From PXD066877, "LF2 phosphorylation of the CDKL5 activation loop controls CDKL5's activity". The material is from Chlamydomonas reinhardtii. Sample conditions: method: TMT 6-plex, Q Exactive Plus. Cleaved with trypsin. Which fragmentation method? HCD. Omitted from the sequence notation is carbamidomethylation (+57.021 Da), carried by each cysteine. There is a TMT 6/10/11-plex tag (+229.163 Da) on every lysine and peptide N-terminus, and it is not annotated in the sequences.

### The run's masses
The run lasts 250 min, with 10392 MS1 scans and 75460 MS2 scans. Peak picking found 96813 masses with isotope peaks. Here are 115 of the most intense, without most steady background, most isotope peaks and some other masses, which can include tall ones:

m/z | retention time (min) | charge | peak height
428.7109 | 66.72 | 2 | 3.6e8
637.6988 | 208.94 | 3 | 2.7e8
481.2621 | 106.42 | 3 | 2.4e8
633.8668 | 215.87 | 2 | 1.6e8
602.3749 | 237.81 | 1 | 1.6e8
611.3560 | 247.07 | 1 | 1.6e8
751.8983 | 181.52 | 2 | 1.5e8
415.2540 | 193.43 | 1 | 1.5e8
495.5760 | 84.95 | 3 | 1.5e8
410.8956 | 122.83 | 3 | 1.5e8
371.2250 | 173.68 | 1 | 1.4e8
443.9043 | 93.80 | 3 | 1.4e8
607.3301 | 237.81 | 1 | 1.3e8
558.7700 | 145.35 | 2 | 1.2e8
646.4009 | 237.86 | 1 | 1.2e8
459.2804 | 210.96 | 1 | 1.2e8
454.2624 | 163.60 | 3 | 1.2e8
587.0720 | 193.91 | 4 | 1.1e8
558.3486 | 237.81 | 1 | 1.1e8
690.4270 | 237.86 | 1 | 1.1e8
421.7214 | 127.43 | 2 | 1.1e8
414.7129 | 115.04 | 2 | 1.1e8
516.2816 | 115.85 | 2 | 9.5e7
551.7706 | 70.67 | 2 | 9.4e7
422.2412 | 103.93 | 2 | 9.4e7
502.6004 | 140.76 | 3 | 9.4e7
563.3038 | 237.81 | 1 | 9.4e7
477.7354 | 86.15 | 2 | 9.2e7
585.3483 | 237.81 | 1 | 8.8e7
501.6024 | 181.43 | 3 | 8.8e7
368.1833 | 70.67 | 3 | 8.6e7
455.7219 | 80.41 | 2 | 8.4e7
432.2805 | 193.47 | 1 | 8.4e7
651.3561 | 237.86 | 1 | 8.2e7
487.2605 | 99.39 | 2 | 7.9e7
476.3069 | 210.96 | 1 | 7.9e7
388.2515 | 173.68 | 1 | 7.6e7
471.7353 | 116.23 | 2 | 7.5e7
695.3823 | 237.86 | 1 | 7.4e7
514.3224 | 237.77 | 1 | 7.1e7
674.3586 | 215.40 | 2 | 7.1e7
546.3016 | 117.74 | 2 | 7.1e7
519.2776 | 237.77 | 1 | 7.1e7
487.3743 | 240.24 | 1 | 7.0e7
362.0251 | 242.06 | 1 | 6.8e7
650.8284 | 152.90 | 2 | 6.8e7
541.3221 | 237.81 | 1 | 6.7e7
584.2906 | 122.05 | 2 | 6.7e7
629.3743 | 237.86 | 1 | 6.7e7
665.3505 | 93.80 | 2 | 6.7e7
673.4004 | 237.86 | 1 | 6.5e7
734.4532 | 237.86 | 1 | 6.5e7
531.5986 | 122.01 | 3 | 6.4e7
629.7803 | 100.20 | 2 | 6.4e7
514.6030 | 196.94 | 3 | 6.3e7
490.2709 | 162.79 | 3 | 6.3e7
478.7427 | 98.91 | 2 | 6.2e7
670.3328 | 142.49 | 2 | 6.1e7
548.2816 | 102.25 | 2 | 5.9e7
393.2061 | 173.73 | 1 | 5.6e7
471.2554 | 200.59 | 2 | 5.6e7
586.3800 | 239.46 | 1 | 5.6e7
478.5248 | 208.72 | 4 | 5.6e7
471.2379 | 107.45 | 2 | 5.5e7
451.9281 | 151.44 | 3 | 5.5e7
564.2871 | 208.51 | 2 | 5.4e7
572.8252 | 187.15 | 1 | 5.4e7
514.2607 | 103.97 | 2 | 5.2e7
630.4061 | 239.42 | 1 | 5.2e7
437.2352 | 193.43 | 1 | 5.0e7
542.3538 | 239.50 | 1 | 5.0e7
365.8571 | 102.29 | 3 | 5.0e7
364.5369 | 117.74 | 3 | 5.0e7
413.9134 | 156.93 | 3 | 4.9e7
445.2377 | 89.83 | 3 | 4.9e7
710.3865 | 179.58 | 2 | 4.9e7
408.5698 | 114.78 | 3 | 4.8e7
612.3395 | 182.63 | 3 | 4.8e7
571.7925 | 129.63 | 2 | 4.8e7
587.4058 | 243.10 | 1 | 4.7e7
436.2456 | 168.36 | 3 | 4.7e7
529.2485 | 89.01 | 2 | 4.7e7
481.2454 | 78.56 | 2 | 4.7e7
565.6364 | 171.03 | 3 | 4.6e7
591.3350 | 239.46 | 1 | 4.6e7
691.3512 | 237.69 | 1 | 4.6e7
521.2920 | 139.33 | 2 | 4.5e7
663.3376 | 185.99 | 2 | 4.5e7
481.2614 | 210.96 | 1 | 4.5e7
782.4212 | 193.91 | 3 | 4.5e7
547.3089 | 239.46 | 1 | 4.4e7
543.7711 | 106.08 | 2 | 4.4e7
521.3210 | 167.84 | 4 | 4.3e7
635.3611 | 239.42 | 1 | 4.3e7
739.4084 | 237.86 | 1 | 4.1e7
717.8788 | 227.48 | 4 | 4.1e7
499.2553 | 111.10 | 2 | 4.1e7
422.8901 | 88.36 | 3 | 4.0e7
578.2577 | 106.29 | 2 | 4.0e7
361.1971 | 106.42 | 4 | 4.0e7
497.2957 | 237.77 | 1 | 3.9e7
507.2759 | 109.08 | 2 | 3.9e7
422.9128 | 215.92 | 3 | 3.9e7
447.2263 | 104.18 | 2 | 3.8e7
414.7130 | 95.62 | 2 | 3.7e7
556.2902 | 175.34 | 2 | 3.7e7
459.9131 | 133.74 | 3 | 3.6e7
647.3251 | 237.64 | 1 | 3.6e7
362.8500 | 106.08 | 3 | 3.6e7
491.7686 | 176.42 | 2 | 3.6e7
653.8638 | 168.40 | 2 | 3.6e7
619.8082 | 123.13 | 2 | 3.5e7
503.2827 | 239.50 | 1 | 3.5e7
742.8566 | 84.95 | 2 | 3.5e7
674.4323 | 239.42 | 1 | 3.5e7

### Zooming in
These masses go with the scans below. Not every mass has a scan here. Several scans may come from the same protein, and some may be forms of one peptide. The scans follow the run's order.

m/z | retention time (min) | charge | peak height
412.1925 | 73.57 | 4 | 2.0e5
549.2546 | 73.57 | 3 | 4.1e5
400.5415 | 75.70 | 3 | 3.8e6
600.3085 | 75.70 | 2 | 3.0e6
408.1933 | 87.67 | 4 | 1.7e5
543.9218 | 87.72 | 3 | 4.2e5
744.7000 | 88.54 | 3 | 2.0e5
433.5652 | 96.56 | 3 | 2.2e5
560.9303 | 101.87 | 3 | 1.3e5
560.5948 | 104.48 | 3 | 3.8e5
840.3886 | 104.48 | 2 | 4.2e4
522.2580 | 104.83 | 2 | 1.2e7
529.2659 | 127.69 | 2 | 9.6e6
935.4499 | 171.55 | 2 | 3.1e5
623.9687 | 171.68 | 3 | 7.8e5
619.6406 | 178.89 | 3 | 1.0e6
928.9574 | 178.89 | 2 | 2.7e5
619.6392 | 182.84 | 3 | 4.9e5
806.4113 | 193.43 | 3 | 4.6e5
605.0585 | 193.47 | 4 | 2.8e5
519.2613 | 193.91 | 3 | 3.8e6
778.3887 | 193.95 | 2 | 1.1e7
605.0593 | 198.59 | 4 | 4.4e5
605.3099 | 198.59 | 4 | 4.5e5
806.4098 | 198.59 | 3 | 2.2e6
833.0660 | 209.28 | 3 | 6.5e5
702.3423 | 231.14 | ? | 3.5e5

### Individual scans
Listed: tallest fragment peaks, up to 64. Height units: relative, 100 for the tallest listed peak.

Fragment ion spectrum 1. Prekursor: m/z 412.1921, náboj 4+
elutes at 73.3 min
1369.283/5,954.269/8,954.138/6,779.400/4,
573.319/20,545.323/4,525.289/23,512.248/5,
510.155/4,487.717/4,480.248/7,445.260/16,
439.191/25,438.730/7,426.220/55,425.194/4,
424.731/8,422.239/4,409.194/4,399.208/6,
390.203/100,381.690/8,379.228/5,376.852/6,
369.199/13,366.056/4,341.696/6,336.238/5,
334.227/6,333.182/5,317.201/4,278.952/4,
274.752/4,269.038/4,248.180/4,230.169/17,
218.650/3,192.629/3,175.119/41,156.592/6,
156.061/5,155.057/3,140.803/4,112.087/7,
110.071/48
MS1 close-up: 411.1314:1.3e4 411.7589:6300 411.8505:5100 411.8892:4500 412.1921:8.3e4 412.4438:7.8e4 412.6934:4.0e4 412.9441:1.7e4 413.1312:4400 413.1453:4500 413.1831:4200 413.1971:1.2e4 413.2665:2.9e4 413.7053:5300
Top candidate: SQQHS(+79.97)PM(+15.99)VGGHR (99%)
Source protein: Uncharacterized protein (CHLRE_01g009500v5, A0A2K3E5B6)
Peak annotations: 175.119 (y1+), 156.592 (y2++), 369.199 (y3+), 426.220 (y4+), 525.289 (y5+), 317.201 (b1+), 445.260 (b2+), 573.319 (b3+), 439.191 (b5++), 487.717 (b6++), 409.194 (y4-NH3+), 779.400 (b5-H3PO4+), 390.203 (b5-H3PO4++), 438.730 (b6-H3PO4++), 512.248 (b7-H3PO4++), 545.323 (a3+), 110.071 (Imm-H), 112.087 (Imm-R-NH3), 230.169 (tag ion)

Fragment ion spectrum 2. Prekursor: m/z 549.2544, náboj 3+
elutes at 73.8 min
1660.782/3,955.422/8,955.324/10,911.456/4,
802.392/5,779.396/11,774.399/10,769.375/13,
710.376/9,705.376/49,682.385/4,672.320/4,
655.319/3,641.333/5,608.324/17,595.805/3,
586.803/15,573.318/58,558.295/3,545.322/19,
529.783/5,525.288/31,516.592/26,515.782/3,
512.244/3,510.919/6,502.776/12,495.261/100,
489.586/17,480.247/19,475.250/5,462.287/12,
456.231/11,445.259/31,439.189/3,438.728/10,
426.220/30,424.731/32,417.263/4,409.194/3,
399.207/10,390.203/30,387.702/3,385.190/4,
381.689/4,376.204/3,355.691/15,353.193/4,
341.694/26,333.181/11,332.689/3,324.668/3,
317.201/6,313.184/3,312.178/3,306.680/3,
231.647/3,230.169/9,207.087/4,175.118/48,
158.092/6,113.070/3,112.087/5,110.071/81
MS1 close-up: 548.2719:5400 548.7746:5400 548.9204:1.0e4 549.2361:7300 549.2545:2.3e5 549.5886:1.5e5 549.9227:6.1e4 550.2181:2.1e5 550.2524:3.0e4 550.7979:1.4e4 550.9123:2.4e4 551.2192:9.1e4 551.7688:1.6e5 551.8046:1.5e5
Same neutral mass as scan 1, at another charge and at about the same time. Shared peaks include that scan's b1+, b2+, b3+, b5++, y1+, y4+ and y5+.
Top candidate: SQQHS(+79.97)PM(+15.99)VGGHR (99%)
Source protein: Uncharacterized protein (CHLRE_01g009500v5, A0A2K3E5B6)
Peak annotations: 175.118 (y1+), 312.178 (y2+), 426.220 (y4+), 525.288 (y5+), 672.320 (y6+), 769.375 (y7+), 385.190 (y7++), 317.201 (b1+), 445.259 (b2+), 573.318 (b3+), 710.376 (b4+), 355.691 (b4++), 439.189 (b5++), 158.092 (y1-NH3+), 409.194 (y4-NH3+), 608.324 (y6-CH4SO+), 705.376 (y7-CH4SO+), 353.193 (y7-CH4SO++), 779.396 (b5-H3PO4+), 390.203 (b5-H3PO4++), 438.728 (b6-H3PO4++), 512.244 (b7-H3PO4++), 417.263 (a2+), 545.322 (a3+), 682.385 (a4+), 516.592 (parent-H3PO4+++), 110.071 (Imm-H), 112.087 (Imm-R-NH3), 230.169 (tag ion)

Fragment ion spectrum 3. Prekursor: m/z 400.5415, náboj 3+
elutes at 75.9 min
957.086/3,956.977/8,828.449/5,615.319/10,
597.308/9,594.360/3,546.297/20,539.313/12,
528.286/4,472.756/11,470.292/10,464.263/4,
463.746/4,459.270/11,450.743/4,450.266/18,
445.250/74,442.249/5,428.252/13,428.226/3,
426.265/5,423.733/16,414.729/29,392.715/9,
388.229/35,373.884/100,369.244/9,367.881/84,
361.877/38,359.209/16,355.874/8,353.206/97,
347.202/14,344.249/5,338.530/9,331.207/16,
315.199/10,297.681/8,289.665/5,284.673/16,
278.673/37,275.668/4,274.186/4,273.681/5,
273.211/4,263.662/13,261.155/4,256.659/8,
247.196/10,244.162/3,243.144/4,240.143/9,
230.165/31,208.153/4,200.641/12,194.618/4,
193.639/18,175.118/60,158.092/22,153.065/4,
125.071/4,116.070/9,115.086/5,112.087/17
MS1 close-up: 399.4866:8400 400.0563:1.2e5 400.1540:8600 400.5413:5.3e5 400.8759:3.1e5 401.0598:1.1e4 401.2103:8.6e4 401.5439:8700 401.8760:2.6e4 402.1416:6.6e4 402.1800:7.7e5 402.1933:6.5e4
Top candidate: RTS(+79.97)TGGGVR (98%)
Source protein: Uncharacterized protein (CHLRE_01g009500v5, A0A2K3E5B6)
Peak annotations: 175.118 (y1+), 274.186 (y2+), 331.207 (y3+), 388.229 (y4+), 194.618 (y4++), 445.250 (y5+), 546.297 (y6+), 193.639 (b1++), 244.162 (b2++), 158.092 (y1-NH3+), 428.226 (y5-NH3+), 528.286 (y6-H2O+), 615.319 (y7-H3PO4+), 470.292 (b2-NH3+), 278.673 (b3-H3PO4++), 828.449 (b7-H3PO4+), 414.729 (b7-H3PO4++), 464.263 (b8-H3PO4++), 367.881 (parent-H3PO4+++), 112.087 (Imm-R-NH3)

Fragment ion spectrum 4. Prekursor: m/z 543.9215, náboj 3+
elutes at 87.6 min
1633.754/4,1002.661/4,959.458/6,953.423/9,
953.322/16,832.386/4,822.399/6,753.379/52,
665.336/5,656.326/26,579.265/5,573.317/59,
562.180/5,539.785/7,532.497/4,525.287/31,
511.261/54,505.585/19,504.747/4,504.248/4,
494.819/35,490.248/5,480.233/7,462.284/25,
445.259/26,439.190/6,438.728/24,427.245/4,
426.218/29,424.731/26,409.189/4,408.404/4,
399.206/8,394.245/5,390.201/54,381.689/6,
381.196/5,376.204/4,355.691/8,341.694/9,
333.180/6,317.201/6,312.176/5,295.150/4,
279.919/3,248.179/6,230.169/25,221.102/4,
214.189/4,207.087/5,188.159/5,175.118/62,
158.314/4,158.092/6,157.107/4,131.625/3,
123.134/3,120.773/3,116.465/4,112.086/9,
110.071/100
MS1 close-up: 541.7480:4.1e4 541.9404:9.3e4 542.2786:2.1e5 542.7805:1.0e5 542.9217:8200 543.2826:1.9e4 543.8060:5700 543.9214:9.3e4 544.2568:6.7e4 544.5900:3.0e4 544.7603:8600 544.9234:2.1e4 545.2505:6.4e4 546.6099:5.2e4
Compared with scan 1, the neutral mass is about 16.00 Da lighter. Shared peaks include that scan's b1+, b2+, b3+, b5++, y1+, y4+ and y5+.
Top candidate: SQQHS(+79.97)PMVGGHR (99%)
Source protein: Uncharacterized protein (CHLRE_01g009500v5, A0A2K3E5B6)
Peak annotations: 175.118 (y1+), 312.176 (y2+), 426.218 (y4+), 525.287 (y5+), 656.326 (y6+), 753.379 (y7+), 317.201 (b1+), 445.259 (b2+), 573.317 (b3+), 355.691 (b4++), 439.190 (b5++), 157.107 (y1-H2O+), 158.092 (y1-NH3+), 295.150 (y2-NH3+), 409.189 (y4-NH3+), 822.399 (y8-H3PO4+), 959.458 (y9-H3PO4+), 480.233 (y9-H3PO4++), 427.245 (b2-H2O+), 390.201 (b5-H3PO4++), 438.728 (b6-H3PO4++), 504.248 (b7-H3PO4++), 511.261 (parent-H3PO4+++), 579.265 (internal-PMVGGH), 110.071 (Imm-H), 112.086 (Imm-R-NH3), 230.169 (tag ion), 504.747 (b7-H3PO4++ iso1)

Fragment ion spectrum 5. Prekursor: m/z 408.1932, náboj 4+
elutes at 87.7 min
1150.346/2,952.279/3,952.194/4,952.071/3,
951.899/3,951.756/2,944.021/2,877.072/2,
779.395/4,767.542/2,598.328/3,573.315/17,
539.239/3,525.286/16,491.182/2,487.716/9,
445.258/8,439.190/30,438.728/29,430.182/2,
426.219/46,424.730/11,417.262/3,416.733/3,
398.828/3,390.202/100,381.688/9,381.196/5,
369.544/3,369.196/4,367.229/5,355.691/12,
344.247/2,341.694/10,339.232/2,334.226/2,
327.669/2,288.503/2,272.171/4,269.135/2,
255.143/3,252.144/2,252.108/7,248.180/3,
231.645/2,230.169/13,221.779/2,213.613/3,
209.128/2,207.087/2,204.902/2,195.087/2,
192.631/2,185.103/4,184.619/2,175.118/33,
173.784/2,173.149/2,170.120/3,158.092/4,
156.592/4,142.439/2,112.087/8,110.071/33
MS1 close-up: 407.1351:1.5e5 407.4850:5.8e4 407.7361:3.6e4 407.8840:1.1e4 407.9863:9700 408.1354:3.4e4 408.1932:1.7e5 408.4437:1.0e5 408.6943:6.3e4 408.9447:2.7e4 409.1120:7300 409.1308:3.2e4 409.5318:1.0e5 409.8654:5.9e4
Same neutral mass as scan 4, at another charge and at about the same time. Recurring here: scan 4's b2+, b3+, b4++, b5++, y1+, y4+ and y5+.
Top candidate: SQQHS(+79.97)PMVGGHR (99%)
Source protein: Uncharacterized protein (CHLRE_01g009500v5, A0A2K3E5B6)
Peak annotations: 175.118 (y1+), 156.592 (y2++), 369.196 (y3+), 185.103 (y3++), 426.219 (y4+), 213.613 (y4++), 525.286 (y5+), 445.258 (b2+), 573.315 (b3+), 355.691 (b4++), 439.190 (b5++), 487.716 (b6++), 158.092 (y1-NH3+), 779.395 (b5-H3PO4+), 390.202 (b5-H3PO4++), 430.182 (b5-H2O++), 438.728 (b6-H3PO4++), 417.262 (a2+), 195.087 (internal-GH), 252.108 (internal-GGH), 110.071 (Imm-H), 112.087 (Imm-R-NH3), 230.169 (tag ion)

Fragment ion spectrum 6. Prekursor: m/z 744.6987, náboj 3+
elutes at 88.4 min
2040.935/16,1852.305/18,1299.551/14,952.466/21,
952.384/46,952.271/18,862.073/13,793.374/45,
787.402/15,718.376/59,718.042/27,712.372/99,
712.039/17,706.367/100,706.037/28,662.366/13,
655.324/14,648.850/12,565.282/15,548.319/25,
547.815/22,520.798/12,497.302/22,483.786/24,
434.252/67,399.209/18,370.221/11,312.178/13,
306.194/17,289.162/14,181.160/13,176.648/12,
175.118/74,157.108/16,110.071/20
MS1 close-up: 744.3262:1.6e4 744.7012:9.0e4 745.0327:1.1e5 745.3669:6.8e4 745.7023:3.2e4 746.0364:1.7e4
Top candidate: RQPQQVQTQSS(+79.97)QQSHR (75%) / RQPQQVQTQS(+79.97)SQQSHR (20%)
Positional isomers that this scan does not fully resolve.
Source protein: Uncharacterized protein (CHLRE_01g009500v5, A0A2K3E5B6)
Peak annotations for the first candidate: 175.118 (y1+), 312.178 (y2+), 399.209 (y3+), 655.324 (y5+), 306.194 (b3++), 370.221 (b4++), 434.252 (b5++), 483.786 (b6++), 547.815 (b7++), 662.366 (b9++), 157.108 (y1-H2O+), 497.302 (b2-NH3+), 2040.935 (b15-NH3+), 712.039 (parent-H3PO4+++), 110.071 (Imm-H), 548.319 (b7++ iso1)

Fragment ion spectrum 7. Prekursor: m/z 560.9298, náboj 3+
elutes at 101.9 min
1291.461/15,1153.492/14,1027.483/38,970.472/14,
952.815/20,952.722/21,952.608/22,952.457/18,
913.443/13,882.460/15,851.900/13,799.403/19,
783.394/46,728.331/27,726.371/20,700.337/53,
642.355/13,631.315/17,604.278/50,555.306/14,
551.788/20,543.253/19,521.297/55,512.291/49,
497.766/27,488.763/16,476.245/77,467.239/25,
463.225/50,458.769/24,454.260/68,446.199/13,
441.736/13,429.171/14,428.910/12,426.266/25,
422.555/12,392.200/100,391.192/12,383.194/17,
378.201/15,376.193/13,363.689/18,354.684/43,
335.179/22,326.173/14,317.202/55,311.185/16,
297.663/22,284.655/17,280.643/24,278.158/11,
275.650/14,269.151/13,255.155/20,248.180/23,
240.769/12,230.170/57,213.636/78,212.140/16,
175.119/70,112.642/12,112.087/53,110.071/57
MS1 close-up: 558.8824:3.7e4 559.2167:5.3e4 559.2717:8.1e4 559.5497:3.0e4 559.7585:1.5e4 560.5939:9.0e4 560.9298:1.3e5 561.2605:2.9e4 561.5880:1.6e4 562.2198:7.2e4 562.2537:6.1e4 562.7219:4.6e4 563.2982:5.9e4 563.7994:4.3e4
Top candidate: SHTGGGGVS(+79.97)APSSNR as its M+1 isotope (99%)
Source protein: non-specific serine/threonine protein kinase (CHLRE_07g328850v5, A8IHF8)
Peak annotations: 175.119 (y1+), 376.193 (y3+), 463.225 (y4+), 280.643 (y5++), 631.315 (y6+), 317.202 (b1+), 454.260 (b2+), 555.306 (b3+), 278.158 (b3++), 335.179 (b5++), 726.371 (b6+), 363.689 (b6++), 783.394 (b7+), 392.200 (b7++), 882.460 (b8+), 441.736 (b8++), 446.199 (y4-NH3+), 543.253 (y5-NH3+), 700.337 (y7-H3PO4+), 799.403 (y8-H3PO4+), 913.443 (y10-H3PO4+), 970.472 (y11-H3PO4+), 1027.483 (y12-H3PO4+), 269.151 (b3-H2O++), 297.663 (b4-H2O++), 326.173 (b5-H2O++), 354.684 (b6-H2O++), 383.194 (b7-H2O++), 476.245 (b9-H3PO4++), 426.266 (a2+), 110.071 (Imm-H), 112.087 (Imm-R-NH3), 230.170 (tag ion)

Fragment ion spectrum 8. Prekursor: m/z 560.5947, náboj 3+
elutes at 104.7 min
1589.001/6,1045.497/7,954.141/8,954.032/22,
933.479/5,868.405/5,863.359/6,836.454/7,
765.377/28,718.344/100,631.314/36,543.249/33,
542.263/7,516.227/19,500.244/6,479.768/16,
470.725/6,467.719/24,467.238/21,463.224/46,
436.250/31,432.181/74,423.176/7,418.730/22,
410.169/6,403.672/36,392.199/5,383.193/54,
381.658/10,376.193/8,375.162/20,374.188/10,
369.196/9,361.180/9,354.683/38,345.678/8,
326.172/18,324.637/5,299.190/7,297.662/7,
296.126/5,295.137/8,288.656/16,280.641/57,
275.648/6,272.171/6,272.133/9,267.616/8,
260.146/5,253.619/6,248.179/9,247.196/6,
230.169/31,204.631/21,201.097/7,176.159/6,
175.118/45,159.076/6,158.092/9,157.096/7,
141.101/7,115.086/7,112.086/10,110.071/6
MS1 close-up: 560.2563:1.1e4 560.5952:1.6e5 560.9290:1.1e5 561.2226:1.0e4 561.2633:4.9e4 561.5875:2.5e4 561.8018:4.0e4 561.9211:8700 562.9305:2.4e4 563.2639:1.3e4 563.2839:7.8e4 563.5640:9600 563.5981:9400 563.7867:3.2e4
Top candidate: S(+79.97)HTGGGGVSAPSSNR (98%)
Source protein: non-specific serine/threonine protein kinase (CHLRE_07g328850v5, A8IHF8)
Peak annotations: 175.118 (y1+), 376.193 (y3+), 463.224 (y4+), 280.641 (y5++), 631.314 (y6+), 718.344 (y7+), 1045.497 (y12+), 267.616 (b2++), 375.162 (b5++), 403.672 (b6++), 863.359 (b7+), 432.181 (b7++), 158.092 (y1-NH3+), 272.133 (y2-NH3+), 542.263 (y5-H2O+), 543.249 (y5-NH3+), 436.250 (b2-H3PO4+), 297.662 (b4-H3PO4++), 326.172 (b5-H3PO4++), 354.683 (b6-H3PO4++), 765.377 (b7-H3PO4+), 383.193 (b7-H3PO4++), 423.176 (b7-H2O++), 516.227 (b9-H2O++), 157.096 (internal-GV), 159.076 (internal-TG), 110.071 (Imm-H), 112.086 (Imm-R-NH3), 230.169 (tag ion)

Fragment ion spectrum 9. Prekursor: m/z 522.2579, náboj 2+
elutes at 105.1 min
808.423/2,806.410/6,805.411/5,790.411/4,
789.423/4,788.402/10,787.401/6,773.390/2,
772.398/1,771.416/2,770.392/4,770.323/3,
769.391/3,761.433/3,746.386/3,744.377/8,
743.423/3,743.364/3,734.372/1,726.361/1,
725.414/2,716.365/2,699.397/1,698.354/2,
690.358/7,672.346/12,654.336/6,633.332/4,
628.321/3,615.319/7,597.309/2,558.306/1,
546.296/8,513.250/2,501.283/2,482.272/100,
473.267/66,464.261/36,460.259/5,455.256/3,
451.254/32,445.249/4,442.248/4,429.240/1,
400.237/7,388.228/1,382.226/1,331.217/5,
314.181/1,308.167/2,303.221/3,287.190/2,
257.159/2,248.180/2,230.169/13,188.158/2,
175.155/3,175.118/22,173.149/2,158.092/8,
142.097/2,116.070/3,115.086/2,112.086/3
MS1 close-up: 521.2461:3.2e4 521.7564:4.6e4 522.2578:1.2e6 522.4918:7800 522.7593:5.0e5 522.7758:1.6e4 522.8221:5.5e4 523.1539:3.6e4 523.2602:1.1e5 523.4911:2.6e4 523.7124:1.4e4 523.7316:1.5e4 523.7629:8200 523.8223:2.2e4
Compared with scan 3, this peptide measures about 156.10 Da lighter. Shared peaks include that scan's y1+, y4+, y5+ and y6+.
Top candidate: TS(+79.97)TGGGVR (90%) / T(+79.97)STGGGVR (5%)
Positional isomers that this scan does not fully resolve.
Source protein: Uncharacterized protein (CHLRE_01g009500v5, A0A2K3E5B6)
Peak annotations for the first candidate: 175.118 (y1+), 388.228 (y4+), 445.249 (y5+), 546.296 (y6+), 331.217 (b1+), 770.323 (b6+), 158.092 (y1-NH3+), 257.159 (y2-NH3+), 314.181 (y3-NH3+), 400.237 (b2-H3PO4+), 501.283 (b3-H3PO4+), 558.306 (b4-H3PO4+), 672.346 (b6-H3PO4+), 771.416 (b7-H3PO4+), 303.221 (a1+), 473.267 (parent-H3PO4++), 513.250 (parent-H2O++), 112.086 (Imm-R-NH3), 230.169 (tag ion)

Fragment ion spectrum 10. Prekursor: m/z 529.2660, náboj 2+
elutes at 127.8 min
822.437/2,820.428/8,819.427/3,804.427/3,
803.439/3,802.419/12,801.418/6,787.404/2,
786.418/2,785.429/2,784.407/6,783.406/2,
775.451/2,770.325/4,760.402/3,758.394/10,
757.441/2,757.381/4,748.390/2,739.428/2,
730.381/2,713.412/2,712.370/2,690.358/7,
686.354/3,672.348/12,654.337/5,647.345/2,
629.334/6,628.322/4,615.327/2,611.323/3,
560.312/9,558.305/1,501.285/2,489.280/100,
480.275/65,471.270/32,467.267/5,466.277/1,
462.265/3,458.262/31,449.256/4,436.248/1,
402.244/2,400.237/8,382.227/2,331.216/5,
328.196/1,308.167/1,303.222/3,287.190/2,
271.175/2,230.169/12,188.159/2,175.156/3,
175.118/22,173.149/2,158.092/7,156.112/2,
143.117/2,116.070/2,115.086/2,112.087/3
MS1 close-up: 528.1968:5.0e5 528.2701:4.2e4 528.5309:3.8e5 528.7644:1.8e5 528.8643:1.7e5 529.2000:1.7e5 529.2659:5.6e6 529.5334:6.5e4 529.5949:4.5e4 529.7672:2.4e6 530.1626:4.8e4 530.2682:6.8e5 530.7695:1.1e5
Top candidate: TS(+79.97)TGGGIR (95%)
Source protein: Uncharacterized protein (CHLRE_01g009500v5, A0A2K3E5B6)
Peak annotations: 175.118 (y1+), 402.244 (y4+), 560.312 (y6+), 331.216 (b1+), 770.325 (b6+), 158.092 (y1-NH3+), 271.175 (y2-NH3+), 328.196 (y3-NH3+), 629.334 (y7-H3PO4+), 400.237 (b2-H3PO4+), 501.285 (b3-H3PO4+), 558.305 (b4-H3PO4+), 615.327 (b5-H3PO4+), 672.348 (b6-H3PO4+), 785.429 (b7-H3PO4+), 303.222 (a1+), 480.275 (parent-H3PO4++), 112.087 (Imm-R-NH3), 230.169 (tag ion)

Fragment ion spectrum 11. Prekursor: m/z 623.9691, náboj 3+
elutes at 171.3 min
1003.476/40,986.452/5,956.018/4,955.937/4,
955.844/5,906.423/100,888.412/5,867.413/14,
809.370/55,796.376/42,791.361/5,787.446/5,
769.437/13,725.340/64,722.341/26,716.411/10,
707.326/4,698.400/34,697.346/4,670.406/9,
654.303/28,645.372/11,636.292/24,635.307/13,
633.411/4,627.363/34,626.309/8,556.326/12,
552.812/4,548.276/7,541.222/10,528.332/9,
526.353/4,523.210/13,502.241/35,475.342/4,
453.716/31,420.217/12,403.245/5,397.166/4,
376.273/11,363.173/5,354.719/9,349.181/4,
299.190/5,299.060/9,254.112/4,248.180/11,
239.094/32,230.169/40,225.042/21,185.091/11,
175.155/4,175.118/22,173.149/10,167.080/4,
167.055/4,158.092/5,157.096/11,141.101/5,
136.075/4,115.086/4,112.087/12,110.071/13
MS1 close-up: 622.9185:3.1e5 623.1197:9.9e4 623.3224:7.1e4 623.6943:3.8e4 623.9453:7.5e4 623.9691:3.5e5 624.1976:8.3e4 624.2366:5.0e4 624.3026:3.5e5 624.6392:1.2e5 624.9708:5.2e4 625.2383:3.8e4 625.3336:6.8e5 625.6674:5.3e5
Top candidate: S(+79.97)GSLAAAPPSSSQASSR (98%)
Source protein: Uncharacterized protein (CHLRE_01g009500v5, A0A2K3E5B6)
Peak annotations: 175.118 (y1+), 349.181 (y3+), 420.217 (y4+), 548.276 (y5+), 635.307 (y6+), 722.341 (y7+), 809.370 (y8+), 906.423 (y9+), 453.716 (y9++), 1003.476 (y10+), 502.241 (y10++), 397.166 (b1+), 541.222 (b3+), 654.303 (b4+), 725.340 (b5+), 796.376 (b6+), 867.413 (b7+), 158.092 (y1-NH3+), 791.361 (y8-H2O+), 888.412 (y9-H2O+), 986.452 (y10-NH3+), 523.210 (b3-H2O+), 556.326 (b4-H3PO4+), 636.292 (b4-H2O+), 627.363 (b5-H3PO4+), 707.326 (b5-H2O+), 698.400 (b6-H3PO4+), 769.437 (b7-H3PO4+), 626.309 (a4+), 697.346 (a5+), 157.096 (internal-PS-CO), 167.080 (internal-PS-H2O), 185.091 (internal-PS), 112.087 (Imm-R-NH3), 230.169 (tag ion)

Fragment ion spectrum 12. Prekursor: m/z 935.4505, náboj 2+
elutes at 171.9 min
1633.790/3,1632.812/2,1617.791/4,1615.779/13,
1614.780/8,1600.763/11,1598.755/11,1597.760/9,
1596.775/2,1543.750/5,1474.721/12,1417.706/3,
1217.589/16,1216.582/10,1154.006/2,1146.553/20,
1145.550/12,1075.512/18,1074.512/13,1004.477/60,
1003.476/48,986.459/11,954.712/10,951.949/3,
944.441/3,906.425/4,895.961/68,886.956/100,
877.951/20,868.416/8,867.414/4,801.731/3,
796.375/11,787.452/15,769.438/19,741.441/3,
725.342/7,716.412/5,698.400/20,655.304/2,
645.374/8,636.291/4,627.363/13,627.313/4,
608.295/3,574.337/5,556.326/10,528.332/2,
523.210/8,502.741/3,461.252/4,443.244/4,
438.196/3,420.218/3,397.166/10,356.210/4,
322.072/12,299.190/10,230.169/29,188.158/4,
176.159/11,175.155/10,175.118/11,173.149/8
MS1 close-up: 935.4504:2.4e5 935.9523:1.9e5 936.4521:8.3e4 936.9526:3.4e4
The same neutral mass as scan 11, at another charge. Recurring here: scan 11's b1+, b5+, b6+, b7+, y1+, y4+, y9+ and y10+.
Top candidate: S(+79.97)GSLAAAPPSSSQASSR (99%)
Source protein: Uncharacterized protein (CHLRE_01g009500v5, A0A2K3E5B6)
Peak annotations: 175.118 (y1+), 420.218 (y4+), 906.425 (y9+), 1003.476 (y10+), 1074.512 (y11+), 1145.550 (y12+), 1216.582 (y13+), 397.166 (b1+), 725.342 (b5+), 796.375 (b6+), 867.414 (b7+), 356.210 (b2-H3PO4+), 443.244 (b3-H3PO4+), 523.210 (b3-H2O+), 556.326 (b4-H3PO4+), 636.291 (b4-H2O+), 627.363 (b5-H3PO4+), 698.400 (b6-H3PO4+), 769.438 (b7-H3PO4+), 230.169 (tag ion), 1004.477 (y10+ iso1)

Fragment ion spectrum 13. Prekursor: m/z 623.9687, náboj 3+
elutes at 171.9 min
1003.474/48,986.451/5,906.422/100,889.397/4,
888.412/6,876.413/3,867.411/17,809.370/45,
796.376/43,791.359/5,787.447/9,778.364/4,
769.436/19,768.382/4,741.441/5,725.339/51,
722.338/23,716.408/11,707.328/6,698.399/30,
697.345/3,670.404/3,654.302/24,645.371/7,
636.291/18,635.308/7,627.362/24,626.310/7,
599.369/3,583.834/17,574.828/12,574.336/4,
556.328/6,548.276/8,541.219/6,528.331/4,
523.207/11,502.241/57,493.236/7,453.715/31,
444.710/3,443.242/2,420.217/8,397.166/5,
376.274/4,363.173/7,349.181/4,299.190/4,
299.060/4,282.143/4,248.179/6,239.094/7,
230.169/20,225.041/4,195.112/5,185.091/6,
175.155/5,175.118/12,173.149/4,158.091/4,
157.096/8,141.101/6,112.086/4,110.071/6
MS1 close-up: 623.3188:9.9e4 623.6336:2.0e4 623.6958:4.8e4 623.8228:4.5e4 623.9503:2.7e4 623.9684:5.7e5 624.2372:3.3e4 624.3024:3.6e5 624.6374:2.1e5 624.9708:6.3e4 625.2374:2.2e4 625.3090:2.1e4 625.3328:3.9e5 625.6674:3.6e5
The same precursor as scan 11. The peaks in common include scan 11's y5+, y6+, y7+, y8+, y9+, y9++, y10+ and y10++.
Top candidate: S(+79.97)GSLAAAPPSSSQASSR (99%)
Source protein: Uncharacterized protein (CHLRE_01g009500v5, A0A2K3E5B6)
Peak annotations: 175.118 (y1+), 349.181 (y3+), 420.217 (y4+), 548.276 (y5+), 635.308 (y6+), 722.338 (y7+), 809.370 (y8+), 906.422 (y9+), 453.715 (y9++), 1003.474 (y10+), 502.241 (y10++), 397.166 (b1+), 541.219 (b3+), 654.302 (b4+), 725.339 (b5+), 796.376 (b6+), 867.411 (b7+), 158.091 (y1-NH3+), 791.359 (y8-H2O+), 888.412 (y9-H2O+), 889.397 (y9-NH3+), 444.710 (y9-H2O++), 986.451 (y10-NH3+), 493.236 (y10-H2O++), 443.242 (b3-H3PO4+), 523.207 (b3-H2O+), 556.328 (b4-H3PO4+), 636.291 (b4-H2O+), 627.362 (b5-H3PO4+), 707.328 (b5-H2O+), 698.399 (b6-H3PO4+), 778.364 (b6-H2O+), 769.436 (b7-H3PO4+), 626.310 (a4+), 697.345 (a5+), 768.382 (a6+), 157.096 (internal-PS-CO), 185.091 (internal-PS), 195.112 (internal-PP), 282.143 (internal-PPS), 112.086 (Imm-R-NH3), 230.169 (tag ion)

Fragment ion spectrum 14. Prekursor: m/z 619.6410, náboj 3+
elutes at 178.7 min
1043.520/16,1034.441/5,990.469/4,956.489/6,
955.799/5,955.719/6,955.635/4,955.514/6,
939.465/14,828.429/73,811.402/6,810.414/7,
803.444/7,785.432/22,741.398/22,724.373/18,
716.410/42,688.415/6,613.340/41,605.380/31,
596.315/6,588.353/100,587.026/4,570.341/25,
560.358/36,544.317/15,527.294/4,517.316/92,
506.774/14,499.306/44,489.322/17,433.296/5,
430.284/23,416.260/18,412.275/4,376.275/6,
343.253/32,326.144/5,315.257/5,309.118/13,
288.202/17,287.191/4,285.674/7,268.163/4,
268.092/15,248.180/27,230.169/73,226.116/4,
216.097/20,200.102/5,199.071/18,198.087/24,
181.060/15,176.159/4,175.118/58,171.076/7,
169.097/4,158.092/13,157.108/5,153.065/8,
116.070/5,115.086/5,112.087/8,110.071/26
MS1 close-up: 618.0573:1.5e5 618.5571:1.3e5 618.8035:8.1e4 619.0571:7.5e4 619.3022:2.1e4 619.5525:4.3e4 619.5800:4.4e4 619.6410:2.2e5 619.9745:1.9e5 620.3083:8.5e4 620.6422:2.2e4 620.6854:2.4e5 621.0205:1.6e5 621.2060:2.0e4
Top candidate: LSSAQSQSQS(+79.97)QQLR (98%)
Source protein: Uncharacterized protein (CHLRE_01g009500v5, A0A2K3E5B6)
Peak annotations: 175.118 (y1+), 288.202 (y2+), 416.260 (y3+), 544.317 (y4+), 343.253 (b1+), 430.284 (b2+), 517.316 (b3+), 588.353 (b4+), 716.410 (b5+), 803.444 (b6+), 157.108 (y1-H2O+), 158.092 (y1-NH3+), 527.294 (y4-NH3+), 613.340 (y5-H3PO4+), 741.398 (y6-H3PO4+), 828.429 (y7-H3PO4+), 956.489 (y8-H3PO4+), 1043.520 (y9-H3PO4+), 412.275 (b2-H2O+), 499.306 (b3-H2O+), 570.341 (b4-H2O+), 785.432 (b6-H2O+), 315.257 (a1+), 489.322 (a3+), 560.358 (a4+), 688.415 (a5+), 198.087 (internal-QS-H2O), 200.102 (internal-AQ), 216.097 (internal-QS), 112.087 (Imm-R-NH3), 230.169 (tag ion)

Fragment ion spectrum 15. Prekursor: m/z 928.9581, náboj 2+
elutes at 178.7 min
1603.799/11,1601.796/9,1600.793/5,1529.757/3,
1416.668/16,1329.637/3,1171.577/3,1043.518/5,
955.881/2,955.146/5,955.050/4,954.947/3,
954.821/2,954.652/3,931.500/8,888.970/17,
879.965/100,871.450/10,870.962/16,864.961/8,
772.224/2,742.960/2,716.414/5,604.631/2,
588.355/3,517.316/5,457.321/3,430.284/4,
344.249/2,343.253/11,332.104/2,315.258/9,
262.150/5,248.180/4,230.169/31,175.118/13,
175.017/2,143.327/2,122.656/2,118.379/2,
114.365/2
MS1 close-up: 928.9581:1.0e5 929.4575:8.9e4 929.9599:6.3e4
The same neutral mass as scan 14, at another charge and at about the same time. The peaks in common include scan 14's b1+, b2+, b3+, b4+, b5+ and y1+.
Top candidate: LSSAQSQSQS(+79.97)QQLR (55%) / LSSAQSQS(+79.97)QSQQLR (40%)
Positional isomers that this scan does not fully resolve.
Source protein: Uncharacterized protein (CHLRE_01g009500v5, A0A2K3E5B6)
Peak annotations for the first candidate: 175.118 (y1+), 343.253 (b1+), 430.284 (b2+), 517.316 (b3+), 588.355 (b4+), 716.414 (b5+), 931.500 (b7+), 1043.518 (y9-H3PO4+), 1171.577 (y10-H3PO4+), 1329.637 (y12-H3PO4+), 1416.668 (y13-H3PO4+), 315.258 (a1+), 879.965 (parent-H3PO4++), 230.169 (tag ion)

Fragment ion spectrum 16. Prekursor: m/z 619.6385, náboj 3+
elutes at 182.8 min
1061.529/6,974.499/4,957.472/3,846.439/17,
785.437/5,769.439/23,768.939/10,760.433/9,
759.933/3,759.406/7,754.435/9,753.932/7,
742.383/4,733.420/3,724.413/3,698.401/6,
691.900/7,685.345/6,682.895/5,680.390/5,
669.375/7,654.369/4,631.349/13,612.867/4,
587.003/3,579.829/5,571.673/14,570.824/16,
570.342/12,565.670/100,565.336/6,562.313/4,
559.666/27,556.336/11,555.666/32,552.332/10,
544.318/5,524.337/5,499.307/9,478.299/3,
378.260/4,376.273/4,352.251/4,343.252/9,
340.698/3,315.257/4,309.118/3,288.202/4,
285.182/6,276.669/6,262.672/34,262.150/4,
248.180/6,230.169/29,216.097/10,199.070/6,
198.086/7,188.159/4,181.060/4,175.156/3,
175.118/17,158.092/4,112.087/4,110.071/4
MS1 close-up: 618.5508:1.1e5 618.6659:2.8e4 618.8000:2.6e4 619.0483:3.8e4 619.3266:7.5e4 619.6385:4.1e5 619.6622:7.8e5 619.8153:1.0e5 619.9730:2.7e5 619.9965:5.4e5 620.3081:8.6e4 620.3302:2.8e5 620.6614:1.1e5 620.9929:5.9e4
The same precursor as scan 14, but 4 min later. A modification may sit on another residue here, which would move the fragments between the two sites. Shared peaks include scan 14's b1+, y1+, y2+ and y4+.
Top candidate: LSS(+79.97)AQSQSQSQQLR (60%) / LS(+79.97)SAQSQSQSQQLR (35%)
Positional isomers that this scan does not fully resolve.
Source protein: Uncharacterized protein (CHLRE_01g009500v5, A0A2K3E5B6)
Peak annotations for the first candidate: 175.118 (y1+), 288.202 (y2+), 544.318 (y4+), 631.349 (y5+), 759.406 (y6+), 846.439 (y7+), 974.499 (y8+), 1061.529 (y9+), 343.252 (b1+), 158.092 (y1-NH3+), 742.383 (y6-NH3+), 957.472 (y8-NH3+), 499.307 (b3-H3PO4+), 570.342 (b4-H3PO4+), 698.401 (b5-H3PO4+), 785.437 (b6-H3PO4+), 315.257 (a1+), 112.087 (Imm-R-NH3), 230.169 (tag ion)

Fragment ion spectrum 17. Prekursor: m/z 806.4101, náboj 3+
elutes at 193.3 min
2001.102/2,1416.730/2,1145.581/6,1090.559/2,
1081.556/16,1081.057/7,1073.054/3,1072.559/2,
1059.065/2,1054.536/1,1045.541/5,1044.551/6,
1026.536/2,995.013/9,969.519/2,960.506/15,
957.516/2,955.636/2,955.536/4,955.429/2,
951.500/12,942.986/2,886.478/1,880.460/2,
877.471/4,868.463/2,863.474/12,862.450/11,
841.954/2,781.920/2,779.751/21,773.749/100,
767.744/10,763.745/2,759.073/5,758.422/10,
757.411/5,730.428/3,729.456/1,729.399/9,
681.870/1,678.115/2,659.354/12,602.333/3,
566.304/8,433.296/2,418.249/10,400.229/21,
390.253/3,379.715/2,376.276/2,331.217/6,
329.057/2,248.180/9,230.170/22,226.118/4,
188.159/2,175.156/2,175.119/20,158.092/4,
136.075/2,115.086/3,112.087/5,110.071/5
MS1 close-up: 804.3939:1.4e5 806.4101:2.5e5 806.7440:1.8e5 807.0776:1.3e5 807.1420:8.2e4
Top candidate: TSPSGVQASIGSRPQAPS(+79.97)PQR (99%)
Source protein: Uncharacterized protein (CHLRE_01g009500v5, A0A2K3E5B6)
Peak annotations: 175.119 (y1+), 400.229 (y3+), 331.217 (b1+), 418.249 (b2+), 602.333 (b4+), 659.354 (b5+), 758.422 (b6+), 886.478 (b7+), 957.516 (b8+), 1044.551 (b9+), 729.399 (b13++), 841.954 (b15++), 877.471 (b16++), 158.092 (y1-NH3+), 566.304 (y5-H3PO4+), 862.450 (y8-H3PO4+), 681.870 (y13-H3PO4++), 951.500 (y19-H3PO4++), 995.013 (y20-H3PO4++), 868.463 (b7-H2O+), 1026.536 (b9-H2O+), 960.506 (b18-H3PO4++), 1073.054 (b20-H3PO4++), 390.253 (a2+), 730.428 (a6+), 773.749 (parent-H3PO4+++), 226.118 (internal-PQ), 112.087 (Imm-R-NH3), 230.170 (tag ion)

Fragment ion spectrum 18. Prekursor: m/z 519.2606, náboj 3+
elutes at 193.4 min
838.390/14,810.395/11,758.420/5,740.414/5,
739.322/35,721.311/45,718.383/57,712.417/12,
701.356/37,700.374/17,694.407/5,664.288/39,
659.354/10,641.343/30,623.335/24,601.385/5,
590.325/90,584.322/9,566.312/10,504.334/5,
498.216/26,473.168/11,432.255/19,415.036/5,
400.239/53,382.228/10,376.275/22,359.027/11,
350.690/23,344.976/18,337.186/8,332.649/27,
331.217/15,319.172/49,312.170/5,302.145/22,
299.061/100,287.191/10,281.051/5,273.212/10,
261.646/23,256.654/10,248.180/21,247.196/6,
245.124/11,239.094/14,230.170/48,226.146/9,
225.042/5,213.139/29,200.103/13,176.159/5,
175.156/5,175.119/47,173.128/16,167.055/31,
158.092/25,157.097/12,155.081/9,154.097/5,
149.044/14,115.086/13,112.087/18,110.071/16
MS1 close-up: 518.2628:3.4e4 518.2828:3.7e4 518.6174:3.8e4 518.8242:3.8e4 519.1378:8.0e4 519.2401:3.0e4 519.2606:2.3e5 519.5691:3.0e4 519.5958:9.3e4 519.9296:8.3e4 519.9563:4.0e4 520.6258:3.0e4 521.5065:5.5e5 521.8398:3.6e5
Top candidate: TS(+79.97)PSGVQASIGSR (99%)
Source protein: Uncharacterized protein (CHLRE_01g009500v5, A0A2K3E5B6)
Peak annotations: 175.119 (y1+), 319.172 (y3+), 432.255 (y4+), 590.325 (y6+), 718.383 (y7+), 331.217 (b1+), 498.216 (b2+), 739.322 (b5+), 838.390 (b6+), 158.092 (y1-NH3+), 245.124 (y2-NH3+), 302.145 (y3-NH3+), 700.374 (y7-H2O+), 701.356 (y7-NH3+), 350.690 (y7-H2O++), 400.239 (b2-H3PO4+), 584.322 (b4-H3PO4+), 664.288 (b4-H2O+), 641.343 (b5-H3PO4+), 721.311 (b5-H2O+), 740.414 (b6-H3PO4+), 810.395 (a6+), 157.097 (internal-GV), 200.103 (internal-QA), 112.087 (Imm-R-NH3), 230.170 (tag ion)

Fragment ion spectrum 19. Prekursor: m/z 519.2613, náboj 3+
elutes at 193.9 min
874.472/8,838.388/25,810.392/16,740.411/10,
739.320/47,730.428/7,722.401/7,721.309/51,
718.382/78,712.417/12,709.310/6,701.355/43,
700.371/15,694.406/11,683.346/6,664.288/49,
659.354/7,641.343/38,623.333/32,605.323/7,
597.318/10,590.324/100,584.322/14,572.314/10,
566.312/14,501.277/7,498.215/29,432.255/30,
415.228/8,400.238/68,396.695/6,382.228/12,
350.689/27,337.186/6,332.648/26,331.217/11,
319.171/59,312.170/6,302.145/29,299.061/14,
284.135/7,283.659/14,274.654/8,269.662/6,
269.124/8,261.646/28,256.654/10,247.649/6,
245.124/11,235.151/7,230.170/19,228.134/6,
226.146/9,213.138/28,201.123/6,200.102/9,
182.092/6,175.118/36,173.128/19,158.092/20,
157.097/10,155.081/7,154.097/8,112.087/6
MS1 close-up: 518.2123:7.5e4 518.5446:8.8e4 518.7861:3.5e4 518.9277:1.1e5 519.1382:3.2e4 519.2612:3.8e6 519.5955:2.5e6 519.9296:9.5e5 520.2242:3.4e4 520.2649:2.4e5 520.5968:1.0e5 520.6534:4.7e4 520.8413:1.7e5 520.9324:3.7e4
Same precursor as scan 18. Recurring here: scan 18's b2+, b5+, b6+, y1+, y3+, y4+, y6+ and y7+.
Top candidate: TS(+79.97)PSGVQASIGSR (98%)
Source protein: Uncharacterized protein (CHLRE_01g009500v5, A0A2K3E5B6)
Peak annotations: 175.118 (y1+), 319.171 (y3+), 432.255 (y4+), 590.324 (y6+), 718.382 (y7+), 874.472 (y9+), 331.217 (b1+), 498.215 (b2+), 739.320 (b5+), 838.388 (b6+), 158.092 (y1-NH3+), 245.124 (y2-NH3+), 302.145 (y3-NH3+), 415.228 (y4-NH3+), 501.277 (y5-H2O+), 572.314 (y6-H2O+), 700.371 (y7-H2O+), 701.355 (y7-NH3+), 350.689 (y7-H2O++), 400.238 (b2-H3PO4+), 584.322 (b4-H3PO4+), 664.288 (b4-H2O+), 641.343 (b5-H3PO4+), 721.309 (b5-H2O+), 740.411 (b6-H3PO4+), 810.392 (a6+), 157.097 (internal-GV), 173.128 (internal-SI-CO), 200.102 (internal-QA), 201.123 (internal-SI), 228.134 (internal-VQ), 112.087 (Imm-R-NH3), 230.170 (tag ion)

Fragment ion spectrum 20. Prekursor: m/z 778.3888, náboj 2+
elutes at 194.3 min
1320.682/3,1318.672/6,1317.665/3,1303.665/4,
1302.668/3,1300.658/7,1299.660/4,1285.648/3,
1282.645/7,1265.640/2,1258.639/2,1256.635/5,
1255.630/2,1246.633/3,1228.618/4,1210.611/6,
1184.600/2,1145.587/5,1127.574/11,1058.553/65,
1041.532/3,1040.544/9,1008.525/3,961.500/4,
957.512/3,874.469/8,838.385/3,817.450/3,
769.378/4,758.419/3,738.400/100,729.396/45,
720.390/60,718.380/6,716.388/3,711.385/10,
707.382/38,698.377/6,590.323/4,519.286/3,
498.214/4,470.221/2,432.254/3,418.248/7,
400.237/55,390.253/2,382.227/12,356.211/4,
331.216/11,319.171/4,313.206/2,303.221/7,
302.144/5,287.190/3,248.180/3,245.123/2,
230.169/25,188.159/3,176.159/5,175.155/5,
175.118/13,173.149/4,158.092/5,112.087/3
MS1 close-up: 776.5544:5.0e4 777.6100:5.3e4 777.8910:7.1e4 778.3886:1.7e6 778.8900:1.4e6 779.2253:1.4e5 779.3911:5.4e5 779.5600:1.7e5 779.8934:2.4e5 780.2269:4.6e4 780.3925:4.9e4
The same neutral mass as scan 19, at another charge and at about the same time. Recurring here: scan 19's b2+, b6+, y1+, y3+, y4+, y6+, y7+ and y9+.
Top candidate: TS(+79.97)PSGVQASIGSR (98%)
Source protein: Uncharacterized protein (CHLRE_01g009500v5, A0A2K3E5B6)
Peak annotations: 175.118 (y1+), 319.171 (y3+), 432.254 (y4+), 519.286 (y5+), 590.323 (y6+), 718.380 (y7+), 817.450 (y8+), 874.469 (y9+), 961.500 (y10+), 1058.553 (y11+), 331.216 (b1+), 498.214 (b2+), 838.385 (b6+), 158.092 (y1-NH3+), 245.123 (y2-NH3+), 302.144 (y3-NH3+), 1040.544 (y11-H2O+), 1041.532 (y11-NH3+), 1127.574 (y12-H3PO4+), 400.237 (b2-H3PO4+), 303.221 (a1+), 470.221 (a2+), 729.396 (parent-H3PO4++), 769.378 (parent-H2O++), 112.087 (Imm-R-NH3), 230.169 (tag ion)

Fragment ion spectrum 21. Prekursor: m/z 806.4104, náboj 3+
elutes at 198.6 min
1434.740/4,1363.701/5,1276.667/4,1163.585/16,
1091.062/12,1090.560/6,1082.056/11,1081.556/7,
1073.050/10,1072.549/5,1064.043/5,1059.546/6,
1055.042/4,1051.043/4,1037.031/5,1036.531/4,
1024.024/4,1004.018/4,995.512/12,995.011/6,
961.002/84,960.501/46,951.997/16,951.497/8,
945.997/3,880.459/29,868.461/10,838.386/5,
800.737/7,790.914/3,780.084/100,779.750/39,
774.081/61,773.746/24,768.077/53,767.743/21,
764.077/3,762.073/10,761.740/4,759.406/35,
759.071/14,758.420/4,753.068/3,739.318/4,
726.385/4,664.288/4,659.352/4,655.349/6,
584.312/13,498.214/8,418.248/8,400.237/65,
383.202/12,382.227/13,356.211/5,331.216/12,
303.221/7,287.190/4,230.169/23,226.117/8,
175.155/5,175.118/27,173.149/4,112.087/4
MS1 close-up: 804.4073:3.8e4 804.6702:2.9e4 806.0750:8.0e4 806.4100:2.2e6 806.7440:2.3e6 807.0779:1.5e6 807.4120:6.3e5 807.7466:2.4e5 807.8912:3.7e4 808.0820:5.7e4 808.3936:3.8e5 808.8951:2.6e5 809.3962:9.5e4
Against scan 20, this peptide measures about 861.45 Da heavier. Shared peaks include that scan's b1+, b2+, b6+ and y1+.
Top candidate: TS(+79.97)PSGVQASIGSRPQAPSPQR (95%)
Source protein: Uncharacterized protein (CHLRE_01g009500v5, A0A2K3E5B6)
Peak annotations: 175.118 (y1+), 584.312 (y5+), 655.349 (y6+), 880.459 (y8+), 726.385 (y14++), 868.461 (y17++), 960.501 (y19++), 331.216 (b1+), 498.214 (b2+), 739.318 (b5+), 838.386 (b6+), 383.202 (y3-NH3+), 1163.585 (y11-NH3+), 1276.667 (y12-NH3+), 1363.701 (y13-NH3+), 1434.740 (y14-NH3+), 951.497 (y19-H2O++), 951.997 (y19-NH3++), 995.011 (y20-H3PO4++), 664.288 (b4-H2O+), 303.221 (a1+), 773.746 (parent-H3PO4+++), 800.737 (parent-NH3+++), 112.087 (Imm-R-NH3), 230.169 (tag ion), 774.081 (parent-H3PO4+++ iso1), 961.002 (y19++ iso1), 995.512 (y20-H3PO4++ iso1)

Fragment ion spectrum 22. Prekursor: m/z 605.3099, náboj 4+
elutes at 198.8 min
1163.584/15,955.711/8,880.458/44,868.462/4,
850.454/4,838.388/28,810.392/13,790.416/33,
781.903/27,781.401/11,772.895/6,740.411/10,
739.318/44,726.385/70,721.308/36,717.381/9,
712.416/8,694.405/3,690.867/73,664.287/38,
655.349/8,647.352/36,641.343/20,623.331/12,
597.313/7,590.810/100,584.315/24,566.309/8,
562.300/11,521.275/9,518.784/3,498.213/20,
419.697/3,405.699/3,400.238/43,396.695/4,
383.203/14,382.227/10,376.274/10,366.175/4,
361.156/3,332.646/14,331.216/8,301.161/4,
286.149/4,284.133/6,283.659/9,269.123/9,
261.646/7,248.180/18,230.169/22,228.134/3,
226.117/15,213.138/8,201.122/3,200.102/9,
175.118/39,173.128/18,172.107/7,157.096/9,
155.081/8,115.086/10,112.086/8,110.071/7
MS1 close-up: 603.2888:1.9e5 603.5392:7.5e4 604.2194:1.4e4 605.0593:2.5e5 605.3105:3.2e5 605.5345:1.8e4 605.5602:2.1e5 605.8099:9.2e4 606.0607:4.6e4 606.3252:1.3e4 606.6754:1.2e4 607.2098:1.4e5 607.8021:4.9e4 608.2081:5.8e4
Top candidate: TS(+79.97)PSGVQASIGSRPQAPSPQR as its M+1 isotope (99%)
Source protein: Uncharacterized protein (CHLRE_01g009500v5, A0A2K3E5B6)
Peak annotations: 175.118 (y1+), 584.315 (y5+), 655.349 (y6+), 880.458 (y8+), 518.784 (y9++), 562.300 (y10++), 590.810 (y11++), 647.352 (y12++), 690.867 (y13++), 726.385 (y14++), 790.416 (y15++), 868.462 (y17++), 331.216 (b1+), 498.213 (b2+), 739.318 (b5+), 838.388 (b6+), 286.149 (y2-NH3+), 383.203 (y3-NH3+), 1163.584 (y11-NH3+), 717.381 (y14-H2O++), 781.903 (y15-NH3++), 400.238 (b2-H3PO4+), 664.287 (b4-H2O+), 641.343 (b5-H3PO4+), 721.308 (b5-H2O+), 740.411 (b6-H3PO4+), 810.392 (a6+), 157.096 (internal-GV), 172.107 (internal-QA-CO), 173.128 (internal-SI-CO), 200.102 (internal-QA), 201.122 (internal-SI), 226.117 (internal-PQ), 228.134 (internal-VQ), 301.161 (internal-GSR), 112.086 (Imm-R-NH3), 230.169 (tag ion)

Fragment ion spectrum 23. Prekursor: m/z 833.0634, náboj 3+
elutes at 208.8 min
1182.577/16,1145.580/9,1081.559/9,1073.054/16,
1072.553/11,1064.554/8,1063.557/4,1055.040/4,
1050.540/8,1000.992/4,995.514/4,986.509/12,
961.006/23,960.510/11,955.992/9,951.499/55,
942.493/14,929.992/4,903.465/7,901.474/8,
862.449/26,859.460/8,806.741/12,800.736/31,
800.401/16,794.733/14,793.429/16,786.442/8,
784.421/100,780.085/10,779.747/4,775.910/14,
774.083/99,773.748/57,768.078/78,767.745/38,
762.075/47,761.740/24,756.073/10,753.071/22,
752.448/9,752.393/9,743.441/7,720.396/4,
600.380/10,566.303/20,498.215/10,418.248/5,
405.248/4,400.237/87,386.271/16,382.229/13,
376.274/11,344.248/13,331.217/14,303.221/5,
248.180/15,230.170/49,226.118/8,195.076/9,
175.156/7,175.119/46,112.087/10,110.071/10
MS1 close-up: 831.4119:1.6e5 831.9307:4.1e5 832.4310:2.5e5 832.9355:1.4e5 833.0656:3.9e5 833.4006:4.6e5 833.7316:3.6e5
Relative to scan 21, the neutral mass is about 79.96 Da heavier. Recurring here: that scan's b1+, b2+ and y1+.
Top candidate: TS(+79.97)PSGVQASIGSRPQAPS(+79.97)PQR (75%) / TSPS(+79.97)GVQASIGSRPQAPS(+79.97)PQR (15%)
Positional isomers that this scan does not fully resolve.
Source protein: Uncharacterized protein (CHLRE_01g009500v5, A0A2K3E5B6)
Peak annotations for the first candidate: 175.119 (y1+), 400.237 (y3+), 331.217 (b1+), 498.215 (b2+), 566.303 (y5-H3PO4+), 862.449 (y8-H3PO4+), 859.460 (y17-H3PO4++), 951.499 (y19-H3PO4++), 720.396 (b13-H3PO4++), 303.221 (a1+), 800.401 (parent-H3PO4+++), 112.087 (Imm-R-NH3), 230.170 (tag ion), 800.736 (parent-H3PO4+++ iso1)

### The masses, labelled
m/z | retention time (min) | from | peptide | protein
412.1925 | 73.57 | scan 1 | SQQHS(+79.97)PM(+15.99)VGGHR | Uncharacterized protein (A0A2K3E5B6)
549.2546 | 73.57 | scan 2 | SQQHS(+79.97)PM(+15.99)VGGHR | Uncharacterized protein (A0A2K3E5B6)
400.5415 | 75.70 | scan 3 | RTS(+79.97)TGGGVR | Uncharacterized protein (A0A2K3E5B6)
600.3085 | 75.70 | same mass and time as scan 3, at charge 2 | RTS(+79.97)TGGGVR | Uncharacterized protein (A0A2K3E5B6)
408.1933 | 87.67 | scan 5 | SQQHS(+79.97)PMVGGHR | Uncharacterized protein (A0A2K3E5B6)
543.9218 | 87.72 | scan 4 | SQQHS(+79.97)PMVGGHR | Uncharacterized protein (A0A2K3E5B6)
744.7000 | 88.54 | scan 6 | RQPQQVQTQSS(+79.97)QQSHR (site uncertain) | Uncharacterized protein (A0A2K3E5B6)
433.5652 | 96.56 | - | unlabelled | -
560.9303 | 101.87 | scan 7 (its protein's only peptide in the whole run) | SHTGGGGVS(+79.97)APSSNR as its M+1 isotope | non-specific serine/threonine protein kinase (A8IHF8) (rests on one peptide)
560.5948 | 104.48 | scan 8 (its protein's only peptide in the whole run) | S(+79.97)HTGGGGVSAPSSNR | non-specific serine/threonine protein kinase (A8IHF8) (rests on one peptide)
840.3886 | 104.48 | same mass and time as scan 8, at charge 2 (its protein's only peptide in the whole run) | S(+79.97)HTGGGGVSAPSSNR | non-specific serine/threonine protein kinase (A8IHF8) (rests on one peptide)
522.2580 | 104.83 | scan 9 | TS(+79.97)TGGGVR (site uncertain) | Uncharacterized protein (A0A2K3E5B6)
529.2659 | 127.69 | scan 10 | TS(+79.97)TGGGIR | Uncharacterized protein (A0A2K3E5B6)
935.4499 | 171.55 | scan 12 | S(+79.97)GSLAAAPPSSSQASSR | Uncharacterized protein (A0A2K3E5B6)
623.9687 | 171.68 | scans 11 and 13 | S(+79.97)GSLAAAPPSSSQASSR | Uncharacterized protein (A0A2K3E5B6)
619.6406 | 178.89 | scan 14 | LSSAQSQSQS(+79.97)QQLR | Uncharacterized protein (A0A2K3E5B6)
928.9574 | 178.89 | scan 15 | LSSAQSQSQS(+79.97)QQLR (site uncertain) | Uncharacterized protein (A0A2K3E5B6)
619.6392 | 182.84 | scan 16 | LSS(+79.97)AQSQSQSQQLR (site uncertain) | Uncharacterized protein (A0A2K3E5B6)
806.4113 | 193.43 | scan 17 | TSPSGVQASIGSRPQAPS(+79.97)PQR | Uncharacterized protein (A0A2K3E5B6)
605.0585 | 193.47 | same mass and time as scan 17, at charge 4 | TSPSGVQASIGSRPQAPS(+79.97)PQR | Uncharacterized protein (A0A2K3E5B6)
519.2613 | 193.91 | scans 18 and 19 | TS(+79.97)PSGVQASIGSR | Uncharacterized protein (A0A2K3E5B6)
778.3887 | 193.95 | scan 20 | TS(+79.97)PSGVQASIGSR | Uncharacterized protein (A0A2K3E5B6)
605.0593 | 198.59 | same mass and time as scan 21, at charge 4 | TS(+79.97)PSGVQASIGSRPQAPSPQR | Uncharacterized protein (A0A2K3E5B6)
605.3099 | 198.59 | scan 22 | TS(+79.97)PSGVQASIGSRPQAPSPQR as its M+1 isotope | Uncharacterized protein (A0A2K3E5B6)
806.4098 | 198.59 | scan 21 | TS(+79.97)PSGVQASIGSRPQAPSPQR | Uncharacterized protein (A0A2K3E5B6)
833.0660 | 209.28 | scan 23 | TS(+79.97)PSGVQASIGSRPQAPS(+79.97)PQR (site uncertain) | Uncharacterized protein (A0A2K3E5B6)
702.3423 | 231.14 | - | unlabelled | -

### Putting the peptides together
- Scans 1, 2, 3, 4, 5, 6, 9, 10, 11, 12, 13, 14, 15, 16, 17, 18, 19, 20, 21, 22 and 23: 9 peptides of Uncharacterized protein (CHLRE_01g009500v5, A0A2K3E5B6). These scans cover residues 582-636, 677-702 and 748-763 of its 764 residues.